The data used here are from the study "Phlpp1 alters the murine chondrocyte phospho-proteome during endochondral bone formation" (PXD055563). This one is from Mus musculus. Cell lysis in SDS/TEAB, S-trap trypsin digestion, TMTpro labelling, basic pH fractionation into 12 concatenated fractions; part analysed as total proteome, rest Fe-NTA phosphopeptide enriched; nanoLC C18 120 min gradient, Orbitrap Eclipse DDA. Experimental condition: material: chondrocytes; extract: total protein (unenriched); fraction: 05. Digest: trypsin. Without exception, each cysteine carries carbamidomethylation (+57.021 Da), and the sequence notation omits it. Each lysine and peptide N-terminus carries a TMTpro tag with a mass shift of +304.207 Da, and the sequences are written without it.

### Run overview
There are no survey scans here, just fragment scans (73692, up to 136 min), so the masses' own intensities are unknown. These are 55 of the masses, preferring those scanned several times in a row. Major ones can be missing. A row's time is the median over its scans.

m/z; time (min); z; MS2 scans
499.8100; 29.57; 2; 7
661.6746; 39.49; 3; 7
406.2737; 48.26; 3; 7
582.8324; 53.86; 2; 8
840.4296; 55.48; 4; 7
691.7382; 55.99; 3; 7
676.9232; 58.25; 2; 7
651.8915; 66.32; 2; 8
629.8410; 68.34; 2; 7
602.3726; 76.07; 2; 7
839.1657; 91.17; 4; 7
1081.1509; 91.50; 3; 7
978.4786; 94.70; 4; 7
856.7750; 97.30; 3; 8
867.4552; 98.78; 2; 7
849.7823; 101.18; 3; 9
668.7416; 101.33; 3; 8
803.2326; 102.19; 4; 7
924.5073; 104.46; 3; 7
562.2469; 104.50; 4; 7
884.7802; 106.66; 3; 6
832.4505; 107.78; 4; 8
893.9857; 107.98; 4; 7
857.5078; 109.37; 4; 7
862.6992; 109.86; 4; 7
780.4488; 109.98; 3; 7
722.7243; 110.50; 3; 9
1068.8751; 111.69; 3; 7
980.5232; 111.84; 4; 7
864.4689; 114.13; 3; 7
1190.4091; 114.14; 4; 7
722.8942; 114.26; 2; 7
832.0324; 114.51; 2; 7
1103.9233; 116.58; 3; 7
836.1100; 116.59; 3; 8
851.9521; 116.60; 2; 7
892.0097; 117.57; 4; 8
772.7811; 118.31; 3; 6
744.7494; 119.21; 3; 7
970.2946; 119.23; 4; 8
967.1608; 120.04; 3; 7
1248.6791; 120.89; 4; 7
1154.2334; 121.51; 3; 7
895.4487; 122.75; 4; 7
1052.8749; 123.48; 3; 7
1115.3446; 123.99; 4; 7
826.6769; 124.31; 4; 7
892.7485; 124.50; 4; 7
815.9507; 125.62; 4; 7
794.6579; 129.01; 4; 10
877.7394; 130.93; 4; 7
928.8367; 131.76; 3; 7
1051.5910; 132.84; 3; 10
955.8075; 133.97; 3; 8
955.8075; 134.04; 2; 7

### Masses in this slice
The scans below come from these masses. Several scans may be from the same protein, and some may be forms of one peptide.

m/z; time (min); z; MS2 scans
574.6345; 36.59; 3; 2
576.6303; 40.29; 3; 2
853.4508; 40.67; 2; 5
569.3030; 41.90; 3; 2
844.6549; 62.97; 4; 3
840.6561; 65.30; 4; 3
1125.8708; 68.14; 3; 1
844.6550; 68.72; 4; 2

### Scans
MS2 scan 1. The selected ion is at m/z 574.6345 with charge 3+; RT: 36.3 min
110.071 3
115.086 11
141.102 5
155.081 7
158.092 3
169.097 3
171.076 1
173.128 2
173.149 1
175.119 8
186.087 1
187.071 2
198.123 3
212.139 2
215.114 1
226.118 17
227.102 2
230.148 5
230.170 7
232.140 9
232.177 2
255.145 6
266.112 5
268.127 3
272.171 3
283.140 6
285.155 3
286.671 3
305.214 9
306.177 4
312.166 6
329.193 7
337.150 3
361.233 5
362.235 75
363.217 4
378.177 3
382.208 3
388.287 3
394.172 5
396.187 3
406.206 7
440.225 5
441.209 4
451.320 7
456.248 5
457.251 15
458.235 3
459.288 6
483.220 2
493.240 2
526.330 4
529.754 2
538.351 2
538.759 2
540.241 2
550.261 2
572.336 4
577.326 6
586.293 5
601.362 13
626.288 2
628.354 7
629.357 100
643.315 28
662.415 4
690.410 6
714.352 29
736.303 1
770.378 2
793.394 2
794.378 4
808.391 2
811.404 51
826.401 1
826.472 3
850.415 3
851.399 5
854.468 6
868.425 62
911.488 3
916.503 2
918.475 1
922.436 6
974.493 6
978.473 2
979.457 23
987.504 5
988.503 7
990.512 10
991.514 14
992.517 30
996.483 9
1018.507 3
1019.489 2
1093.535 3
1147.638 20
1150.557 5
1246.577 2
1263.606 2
Proposed peptides:
1. GPP[Oxidation]GPQGPAGEQGPR 0.90
Protein: Collagen alpha-1(II) chain (Col2a1, P28481)
What each peak is: 175.119 y1+, 272.171 y2+, 329.193 y3+, 457.251 y4+, 586.293 y5+, 643.315 y6+, 714.352 y7+, 811.404 y8+, 406.206 y8++, 868.425 y9+, 996.483 y10+, 1093.535 y11+, 1150.557 y12+, 1263.606 y13+, 362.235 b1+, 459.288 b2+, 572.336 b3+, 629.357 b4+, 854.468 b6+, 911.488 b7+, 158.092 y1-NH3+, 255.145 y2-NH3+, 312.166 y3-NH3+, 440.225 y4-NH3+, 626.288 y6-NH3+, 793.394 y8-H2O+, 794.378 y8-NH3+, 850.415 y9-H2O+, 851.399 y9-NH3+, 978.473 y10-H2O+, 979.457 y10-NH3+, 538.759 y11-NH3++, 1246.577 y13-NH3+, 991.514 b8-NH3+, 601.362 a4+, 826.472 a6+, 141.102 internal PA-CO, 155.081 internal GP, 169.097 internal PA, 171.076 internal P[Oxidation]G, 186.087 internal QG, 187.071 internal GE, 198.123 internal PQ-CO, 226.118 internal PQ, 268.127 internal PP[Oxidation]G, 283.140 internal GPQ, 396.187 internal P[Oxidation]GPQ, 483.220 internal PAGEQ, 493.240 internal PP[Oxidation]GPQ, 540.241 internal PAGEQG, 550.261 internal PP[Oxidation]GPQG, 305.214 tag ion

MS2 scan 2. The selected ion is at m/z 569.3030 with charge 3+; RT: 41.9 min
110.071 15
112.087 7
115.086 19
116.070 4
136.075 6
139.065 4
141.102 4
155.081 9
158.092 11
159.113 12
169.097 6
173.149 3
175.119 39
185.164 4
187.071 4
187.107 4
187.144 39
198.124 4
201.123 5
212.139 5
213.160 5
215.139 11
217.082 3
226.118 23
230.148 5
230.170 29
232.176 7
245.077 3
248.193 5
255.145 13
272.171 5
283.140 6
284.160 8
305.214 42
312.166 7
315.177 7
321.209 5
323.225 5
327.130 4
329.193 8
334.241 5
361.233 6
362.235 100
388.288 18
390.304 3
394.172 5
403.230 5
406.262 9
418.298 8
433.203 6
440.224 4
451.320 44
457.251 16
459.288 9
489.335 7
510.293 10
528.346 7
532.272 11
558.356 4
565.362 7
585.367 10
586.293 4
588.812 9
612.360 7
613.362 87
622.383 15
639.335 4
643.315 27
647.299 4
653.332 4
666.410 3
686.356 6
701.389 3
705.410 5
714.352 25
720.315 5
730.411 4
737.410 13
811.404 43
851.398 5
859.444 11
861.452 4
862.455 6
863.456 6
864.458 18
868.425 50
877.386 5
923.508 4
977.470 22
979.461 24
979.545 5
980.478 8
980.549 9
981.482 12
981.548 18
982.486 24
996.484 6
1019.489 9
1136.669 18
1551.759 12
Against scan 1, this peptide measures about 15.99 Da lighter. Recurring here: scan 1's y3+, y4+, y5+, y6+, y7+, y8+, y9+ and y10+. Moved by the same mass: scan 1's b4+ to 613.362.
Proposed peptides:
1. GPPGPQGPAGEQGPR 0.99
Protein: Collagen alpha-1(II) chain (Col2a1, P28481)
What each peak is: 175.119 y1+, 272.171 y2+, 329.193 y3+, 457.251 y4+, 586.293 y5+, 643.315 y6+, 714.352 y7+, 811.404 y8+, 868.425 y9+, 996.484 y10+, 362.235 b1+, 459.288 b2+, 613.362 b4+, 158.092 y1-NH3+, 255.145 y2-NH3+, 312.166 y3-NH3+, 440.224 y4-NH3+, 851.398 y9-NH3+, 979.461 y10-NH3+, 334.241 a1+, 528.346 a3+, 585.367 a4+, 226.118 internal GPA, 283.140 internal GPQ, 112.087 R-NH3 immonium, 305.214 tag ion
Further peaks fit a co-eluting peptide: RAGELTEDEVER (3+, m/z 569.97): 403.230 y3+, 532.272 y4+, 647.299 y5+, 877.386 y7+

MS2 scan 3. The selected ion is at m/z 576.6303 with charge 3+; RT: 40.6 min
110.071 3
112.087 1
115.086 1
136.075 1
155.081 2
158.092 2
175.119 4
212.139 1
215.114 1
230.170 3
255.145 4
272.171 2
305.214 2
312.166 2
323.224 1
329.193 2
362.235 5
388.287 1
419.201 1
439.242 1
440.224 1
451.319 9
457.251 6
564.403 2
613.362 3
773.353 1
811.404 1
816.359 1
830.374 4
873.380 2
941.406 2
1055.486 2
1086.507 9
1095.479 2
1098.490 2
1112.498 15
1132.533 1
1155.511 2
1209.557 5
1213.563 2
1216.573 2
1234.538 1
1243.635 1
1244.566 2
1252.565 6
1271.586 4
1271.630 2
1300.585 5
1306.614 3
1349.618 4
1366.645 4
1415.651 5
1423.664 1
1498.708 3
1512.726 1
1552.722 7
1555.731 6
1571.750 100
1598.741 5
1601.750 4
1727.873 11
Proposed peptides:
1. GPPGPQGPAGEQGPR plus a sodium ion in place of a proton (+21.982 Da), site not determined 0.40
Protein: Collagen alpha-1(II) chain (Col2a1, P28481), if the peptide is right
What each peak is: 175.119 y1+, 272.171 y2+, 329.193 y3+, 457.251 y4+, 1366.645 y14+, 362.235 b1+, 613.362 b4+, 1271.630 b11+, 158.092 y1-NH3+, 255.145 y2-NH3+, 312.166 y3-NH3+, 439.242 y4-H2O+, 440.224 y4-NH3+, 816.359 y8-NH3+, 873.380 y9-NH3+, 1098.490 y11-NH3+, 1155.511 y12-NH3+, 1252.565 y13-NH3+, 1349.618 y14-NH3+, 1243.635 a11+, 1727.873 p+, 112.087 R-NH3 immonium, 305.214 tag ion

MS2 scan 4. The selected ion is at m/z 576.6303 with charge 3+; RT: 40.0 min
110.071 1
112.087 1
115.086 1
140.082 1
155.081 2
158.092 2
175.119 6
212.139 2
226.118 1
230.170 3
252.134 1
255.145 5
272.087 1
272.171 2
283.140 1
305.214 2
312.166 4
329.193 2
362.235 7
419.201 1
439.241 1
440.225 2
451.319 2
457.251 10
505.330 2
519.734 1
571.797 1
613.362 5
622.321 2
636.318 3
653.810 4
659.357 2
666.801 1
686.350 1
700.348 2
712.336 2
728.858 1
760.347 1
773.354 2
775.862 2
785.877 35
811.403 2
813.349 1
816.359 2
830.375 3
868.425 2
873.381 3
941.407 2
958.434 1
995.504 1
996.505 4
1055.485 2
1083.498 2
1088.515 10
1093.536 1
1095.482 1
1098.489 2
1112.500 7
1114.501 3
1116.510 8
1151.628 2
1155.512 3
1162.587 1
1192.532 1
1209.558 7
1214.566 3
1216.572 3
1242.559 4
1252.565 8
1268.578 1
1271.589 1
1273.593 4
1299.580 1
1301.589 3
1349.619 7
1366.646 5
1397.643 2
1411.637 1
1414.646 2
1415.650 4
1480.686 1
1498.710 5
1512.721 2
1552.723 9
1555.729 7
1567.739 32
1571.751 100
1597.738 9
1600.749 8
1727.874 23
Proposed peptides: not identified

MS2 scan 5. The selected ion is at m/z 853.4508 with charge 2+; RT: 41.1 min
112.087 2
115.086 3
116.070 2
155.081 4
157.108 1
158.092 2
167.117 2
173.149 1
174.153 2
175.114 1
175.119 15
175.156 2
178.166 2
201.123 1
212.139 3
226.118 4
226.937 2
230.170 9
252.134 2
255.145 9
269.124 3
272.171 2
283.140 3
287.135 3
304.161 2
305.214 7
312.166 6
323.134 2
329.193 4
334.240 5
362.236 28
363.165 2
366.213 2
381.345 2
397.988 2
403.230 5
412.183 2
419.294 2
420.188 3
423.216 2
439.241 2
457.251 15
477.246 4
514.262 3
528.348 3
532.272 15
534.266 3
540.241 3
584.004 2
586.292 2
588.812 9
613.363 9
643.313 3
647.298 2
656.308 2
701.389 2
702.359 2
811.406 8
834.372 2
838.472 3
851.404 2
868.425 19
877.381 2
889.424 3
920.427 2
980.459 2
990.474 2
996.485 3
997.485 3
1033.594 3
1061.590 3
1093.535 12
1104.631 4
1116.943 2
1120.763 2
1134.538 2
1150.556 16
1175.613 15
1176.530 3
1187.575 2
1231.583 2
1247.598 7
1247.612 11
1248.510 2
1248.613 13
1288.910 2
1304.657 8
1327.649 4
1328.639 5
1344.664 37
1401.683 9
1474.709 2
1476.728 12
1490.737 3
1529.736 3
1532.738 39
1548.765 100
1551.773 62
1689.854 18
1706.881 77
The same neutral mass as scan 2, in a different charge state. Recurring here: scan 2's y2+, y3+, y4+, y5+, y6+, y8+, y9+ and y10+.
Proposed peptides:
1. GPPGPQGPAGEQGPR 0.99
Protein: Collagen alpha-1(II) chain (Col2a1, P28481)
What each peak is: 175.119 y1+, 272.171 y2+, 329.193 y3+, 457.251 y4+, 586.292 y5+, 643.313 y6+, 811.406 y8+, 868.425 y9+, 996.485 y10+, 1093.535 y11+, 1150.556 y12+, 1247.612 y13+, 1344.664 y14+, 362.236 b1+, 613.363 b4+, 838.472 b6+, 157.108 y1-H2O+, 158.092 y1-NH3+, 255.145 y2-NH3+, 312.166 y3-NH3+, 439.241 y4-H2O+, 851.404 y9-NH3+, 1327.649 y14-NH3+, 334.240 a1+, 528.348 a3+, 226.118 internal GPA, 252.134 internal PPG, 283.140 internal GPQ, 412.183 internal EQGP, 477.246 internal PPGPQ, 534.266 internal PPGPQG, 540.241 internal PAGEQG, 112.087 R-NH3 immonium, 305.214 tag ion, 997.485 y10+ 13C, 1248.613 y13+ 13C

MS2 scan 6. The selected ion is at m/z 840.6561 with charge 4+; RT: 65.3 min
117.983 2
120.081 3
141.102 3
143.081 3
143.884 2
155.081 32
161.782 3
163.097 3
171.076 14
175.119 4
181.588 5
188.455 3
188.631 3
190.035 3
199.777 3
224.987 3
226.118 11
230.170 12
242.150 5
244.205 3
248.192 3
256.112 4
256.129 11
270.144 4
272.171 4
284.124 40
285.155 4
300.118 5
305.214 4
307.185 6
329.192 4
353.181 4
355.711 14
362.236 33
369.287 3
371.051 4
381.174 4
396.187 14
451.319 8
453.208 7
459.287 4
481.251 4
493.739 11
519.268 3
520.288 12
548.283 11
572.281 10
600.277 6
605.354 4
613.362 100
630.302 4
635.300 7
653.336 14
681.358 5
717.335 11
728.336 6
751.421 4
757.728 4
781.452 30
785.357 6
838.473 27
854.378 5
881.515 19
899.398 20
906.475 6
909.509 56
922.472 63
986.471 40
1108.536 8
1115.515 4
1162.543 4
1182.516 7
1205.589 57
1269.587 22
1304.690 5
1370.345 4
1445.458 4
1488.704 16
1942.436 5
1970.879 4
Proposed peptides:
1. GPPGPAGAP[Oxidation]GPQGFQGNPGEPGEP[Oxidation]GVSGPM[Oxidation]GPR 0.60
2. GPPGPAGAP[Oxidation]GPQGFQGNPGEPGEP[Oxidation]GVSGP[Oxidation]MGPR 0.05
Protein: Collagen alpha-1(II) chain (Col2a1, P28481), if the peptide is right
What each peak is for the leading candidate: 175.119 y1+, 272.171 y2+, 329.192 y3+, 630.302 y6+, 717.335 y7+, 986.471 y10+, 493.739 y10++, 1115.515 y11+, 1269.587 y13+, 635.300 y13++, 728.336 y15++, 362.236 b1+, 459.287 b2+, 613.362 b4+, 781.452 b6+, 838.473 b7+, 909.509 b8+, 1304.690 b12+, 653.336 y7-CH4SO+, 922.472 y10-CH4SO+, 1108.536 y12-CH4SO+, 1205.589 y13-CH4SO+, 1488.704 y16-CH4SO+, 881.515 a8+, 143.081 internal P[Oxidation]G-CO, 155.081 internal PG, 171.076 internal P[Oxidation]G, 226.118 internal PQ, 270.144 internal P[Oxidation]GV, 284.124 internal PGE, 300.118 internal GEP[Oxidation], 381.174 internal PGEP, 396.187 internal P[Oxidation]GPQ, 453.208 internal P[Oxidation]GPQG, 600.277 internal P[Oxidation]GPQGF, 120.081 F immonium, 305.214 tag ion

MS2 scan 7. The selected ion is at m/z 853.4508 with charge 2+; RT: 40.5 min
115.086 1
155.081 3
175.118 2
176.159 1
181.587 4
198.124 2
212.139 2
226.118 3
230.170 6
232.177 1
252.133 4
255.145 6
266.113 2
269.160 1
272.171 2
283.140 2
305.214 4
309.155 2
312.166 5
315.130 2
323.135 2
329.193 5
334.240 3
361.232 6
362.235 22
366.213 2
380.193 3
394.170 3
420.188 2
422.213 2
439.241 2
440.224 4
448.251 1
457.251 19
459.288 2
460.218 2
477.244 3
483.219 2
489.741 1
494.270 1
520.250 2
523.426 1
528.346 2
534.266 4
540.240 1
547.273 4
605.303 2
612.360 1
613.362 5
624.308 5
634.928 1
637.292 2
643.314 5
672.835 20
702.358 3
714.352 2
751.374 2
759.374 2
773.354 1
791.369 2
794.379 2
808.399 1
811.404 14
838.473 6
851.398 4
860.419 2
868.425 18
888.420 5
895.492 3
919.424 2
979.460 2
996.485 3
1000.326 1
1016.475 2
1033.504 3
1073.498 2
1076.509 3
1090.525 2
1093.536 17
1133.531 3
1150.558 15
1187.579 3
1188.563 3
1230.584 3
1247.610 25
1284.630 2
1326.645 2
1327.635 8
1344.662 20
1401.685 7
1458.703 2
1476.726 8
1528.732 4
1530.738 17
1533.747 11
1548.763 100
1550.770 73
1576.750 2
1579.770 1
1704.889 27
The same precursor as scan 5. The peaks in common include scan 5's y6+, y8+, y9+, y10+, y11+, y12+, y13+ and y14+.
Proposed peptides:
1. GPPGPQGPAGEQGPR 0.99
Protein: Collagen alpha-1(II) chain (Col2a1, P28481)
What each peak is: 175.118 y1+, 272.171 y2+, 329.193 y3+, 457.251 y4+, 643.314 y6+, 714.352 y7+, 811.404 y8+, 868.425 y9+, 996.485 y10+, 1093.536 y11+, 547.273 y11++, 1150.558 y12+, 1247.610 y13+, 624.308 y13++, 1344.662 y14+, 672.835 y14++, 362.235 b1+, 459.288 b2+, 613.362 b4+, 838.473 b6+, 895.492 b7+, 255.145 y2-NH3+, 312.166 y3-NH3+, 439.241 y4-H2O+, 440.224 y4-NH3+, 794.379 y8-NH3+, 851.398 y9-NH3+, 979.460 y10-NH3+, 489.741 y10-H2O++, 1076.509 y11-NH3+, 1133.531 y12-NH3+, 1230.584 y13-NH3+, 1326.645 y14-H2O+, 1327.635 y14-NH3+, 334.240 a1+, 528.346 a3+, 155.081 internal PG, 198.124 internal PQ-CO, 226.118 internal PQ, 252.133 internal PPG, 283.140 internal GPQ, 315.130 internal GEQ, 380.193 internal PGPQ, 477.244 internal PPGPQ, 483.219 internal PAGEQ, 534.266 internal PPGPQG, 540.240 internal PAGEQG, 305.214 tag ion

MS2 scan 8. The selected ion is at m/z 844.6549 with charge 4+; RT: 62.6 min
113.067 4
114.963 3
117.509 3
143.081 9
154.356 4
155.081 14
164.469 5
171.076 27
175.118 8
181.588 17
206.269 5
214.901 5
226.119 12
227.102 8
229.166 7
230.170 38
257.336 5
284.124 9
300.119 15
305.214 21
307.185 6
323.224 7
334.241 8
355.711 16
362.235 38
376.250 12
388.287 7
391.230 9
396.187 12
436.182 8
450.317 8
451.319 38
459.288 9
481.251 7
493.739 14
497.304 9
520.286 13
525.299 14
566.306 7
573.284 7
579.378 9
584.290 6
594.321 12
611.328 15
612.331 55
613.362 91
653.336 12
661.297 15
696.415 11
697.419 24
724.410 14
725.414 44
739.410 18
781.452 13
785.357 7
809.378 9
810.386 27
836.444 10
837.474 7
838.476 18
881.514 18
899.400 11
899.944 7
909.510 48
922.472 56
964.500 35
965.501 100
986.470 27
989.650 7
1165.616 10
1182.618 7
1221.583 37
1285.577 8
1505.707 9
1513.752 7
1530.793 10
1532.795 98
Proposed peptides:
1. GPPGPAGAP[Oxidation]GPQGFQGNPGEP[Oxidation]GEP[Oxidation]GVSGPM[Oxidation]GPR 0.25
Protein: Collagen alpha-1(II) chain (Col2a1, P28481), if the peptide is right
What each peak is: 175.118 y1+, 573.284 y5+, 986.470 y10+, 493.739 y10++, 1285.577 y13+, 362.235 b1+, 459.288 b2+, 613.362 b4+, 781.452 b6+, 838.476 b7+, 909.510 b8+, 566.306 y6-CH4SO+, 653.336 y7-CH4SO+, 922.472 y10-CH4SO+, 1221.583 y13-CH4SO+, 334.241 a1+, 881.514 a8+, 226.119 internal GPA, 284.124 internal PGE, 300.119 internal GEP[Oxidation], 396.187 internal P[Oxidation]GPQ, 305.214 tag ion

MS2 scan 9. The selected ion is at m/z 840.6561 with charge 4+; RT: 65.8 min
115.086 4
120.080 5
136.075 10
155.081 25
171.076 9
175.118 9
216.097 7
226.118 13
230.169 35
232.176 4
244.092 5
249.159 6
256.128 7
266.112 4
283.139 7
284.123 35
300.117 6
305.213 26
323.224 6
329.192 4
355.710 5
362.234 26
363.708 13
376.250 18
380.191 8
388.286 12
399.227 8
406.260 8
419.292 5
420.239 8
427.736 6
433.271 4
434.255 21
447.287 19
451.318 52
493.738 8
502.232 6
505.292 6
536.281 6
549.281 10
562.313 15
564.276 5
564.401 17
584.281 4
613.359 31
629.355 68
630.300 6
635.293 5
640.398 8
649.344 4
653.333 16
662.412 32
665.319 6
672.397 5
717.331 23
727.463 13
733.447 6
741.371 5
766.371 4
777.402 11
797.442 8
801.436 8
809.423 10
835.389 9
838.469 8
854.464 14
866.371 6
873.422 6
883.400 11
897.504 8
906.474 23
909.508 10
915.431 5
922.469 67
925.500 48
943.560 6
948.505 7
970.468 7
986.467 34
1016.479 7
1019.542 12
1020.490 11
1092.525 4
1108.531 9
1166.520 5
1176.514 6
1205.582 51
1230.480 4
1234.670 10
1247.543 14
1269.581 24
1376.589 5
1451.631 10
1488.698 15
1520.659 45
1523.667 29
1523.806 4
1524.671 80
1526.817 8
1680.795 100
Proposed peptides:
1. GPP[Oxidation]GPAGAPGPQGFQGNPGEPGEP[Oxidation]GVSGPM[Oxidation]GPR 0.30
Protein: Collagen alpha-1(II) chain (Col2a1, P28481), if the peptide is right
What each peak is: 175.118 y1+, 329.192 y3+, 630.300 y6+, 717.331 y7+, 873.422 y9+, 986.467 y10+, 493.738 y10++, 1269.581 y13+, 635.293 y13++, 362.234 b1+, 629.355 b4+, 797.442 b6+, 854.464 b7+, 925.500 b8+, 653.333 y7-CH4SO+, 809.423 y9-CH4SO+, 922.469 y10-CH4SO+, 1108.531 y12-CH4SO+, 1205.582 y13-CH4SO+, 1488.698 y16-CH4SO+, 897.504 a8+, 120.080 F immonium, 305.213 tag ion

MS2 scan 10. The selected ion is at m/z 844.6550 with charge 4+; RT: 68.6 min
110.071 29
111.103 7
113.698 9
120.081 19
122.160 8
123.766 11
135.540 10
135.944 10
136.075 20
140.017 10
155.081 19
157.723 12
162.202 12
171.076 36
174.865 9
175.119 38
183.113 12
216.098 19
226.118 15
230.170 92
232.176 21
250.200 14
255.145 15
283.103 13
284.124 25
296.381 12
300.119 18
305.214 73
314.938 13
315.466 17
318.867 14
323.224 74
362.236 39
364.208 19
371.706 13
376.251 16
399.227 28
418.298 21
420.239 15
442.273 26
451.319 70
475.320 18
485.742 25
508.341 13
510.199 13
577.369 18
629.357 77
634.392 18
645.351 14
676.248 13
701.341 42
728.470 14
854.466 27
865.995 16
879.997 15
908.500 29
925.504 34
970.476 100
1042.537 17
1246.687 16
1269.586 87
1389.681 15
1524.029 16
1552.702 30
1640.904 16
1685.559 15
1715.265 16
Proposed peptides:
1. GPP[Oxidation]GPAGAP[Oxidation]GPQGFQGNPGEP[Oxidation]GEP[Oxidation]GVSGPMGPR 0.35
Protein: Collagen alpha-1(II) chain (Col2a1, P28481), if the peptide is right
What each peak is: 175.119 y1+, 701.341 y7+, 970.476 y10+, 485.742 y10++, 1269.586 y13+, 1552.702 y16+, 362.236 b1+, 629.357 b4+, 854.466 b7+, 925.504 b8+, 255.145 y2-NH3+, 226.118 internal GPA, 284.124 internal PGE, 300.119 internal GEP[Oxidation], 120.081 F immonium, 305.214 tag ion

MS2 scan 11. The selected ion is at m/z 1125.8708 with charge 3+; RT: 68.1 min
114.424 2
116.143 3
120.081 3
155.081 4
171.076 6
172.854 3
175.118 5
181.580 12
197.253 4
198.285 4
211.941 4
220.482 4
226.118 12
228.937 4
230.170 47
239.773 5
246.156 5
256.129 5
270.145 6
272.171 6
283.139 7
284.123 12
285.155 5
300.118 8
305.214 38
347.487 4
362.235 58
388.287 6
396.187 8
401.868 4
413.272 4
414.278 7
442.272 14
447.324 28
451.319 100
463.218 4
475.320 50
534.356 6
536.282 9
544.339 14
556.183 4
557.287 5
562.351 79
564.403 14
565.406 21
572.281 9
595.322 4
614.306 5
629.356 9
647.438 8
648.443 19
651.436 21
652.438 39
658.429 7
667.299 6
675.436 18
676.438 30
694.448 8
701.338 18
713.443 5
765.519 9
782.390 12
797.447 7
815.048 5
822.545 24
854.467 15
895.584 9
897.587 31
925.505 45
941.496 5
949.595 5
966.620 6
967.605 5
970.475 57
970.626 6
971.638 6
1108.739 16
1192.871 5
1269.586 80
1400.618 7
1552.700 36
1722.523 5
Proposed peptides:
1. GPP[Oxidation]GPAGAP[Oxidation]GPQGFQGNPGEP[Oxidation]GEP[Oxidation]GVSGPMGPR 0.35
Protein: Collagen alpha-1(II) chain (Col2a1, P28481), if the peptide is right
What each peak is: 175.118 y1+, 272.171 y2+, 557.287 y5+, 614.306 y6+, 701.338 y7+, 970.475 y10+, 1269.586 y13+, 1552.700 y16+, 362.235 b1+, 629.356 b4+, 797.447 b6+, 854.467 b7+, 925.505 b8+, 782.390 y8-H2O+, 544.339 a3+, 226.118 internal GPA, 270.145 internal P[Oxidation]GV, 283.139 internal GPQ, 284.123 internal PGE, 300.118 internal GEP[Oxidation], 396.187 internal P[Oxidation]GPQ, 120.081 F immonium, 305.214 tag ion

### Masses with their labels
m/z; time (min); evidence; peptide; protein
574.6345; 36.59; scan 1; GPP[Oxidation]GPQGPAGEQGPR; Col2a1
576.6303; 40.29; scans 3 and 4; GPPGPQGPAGEQGPR, carrying a sodium ion in place of a proton (+21.982 Da) at an undetermined site (only a guess); Col2a1, if the peptide is right
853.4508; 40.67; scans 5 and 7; GPPGPQGPAGEQGPR; Col2a1
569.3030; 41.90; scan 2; GPPGPQGPAGEQGPR; Col2a1
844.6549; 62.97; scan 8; GPPGPAGAP[Oxidation]GPQGFQGNPGEP[Oxidation]GEP[Oxidation]GVSGPM[Oxidation]GPR (only a guess); Col2a1, if the peptide is right
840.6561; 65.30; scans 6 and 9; GPPGPAGAP[Oxidation]GPQGFQGNPGEPGEP[Oxidation]GVSGPM[Oxidation]GPR (uncertain); Col2a1, if the peptide is right
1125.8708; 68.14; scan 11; GPP[Oxidation]GPAGAP[Oxidation]GPQGFQGNPGEP[Oxidation]GEP[Oxidation]GVSGPMGPR (only a guess); Col2a1, if the peptide is right
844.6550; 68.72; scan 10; GPP[Oxidation]GPAGAP[Oxidation]GPQGFQGNPGEP[Oxidation]GEP[Oxidation]GVSGPMGPR (only a guess); Col2a1, if the peptide is right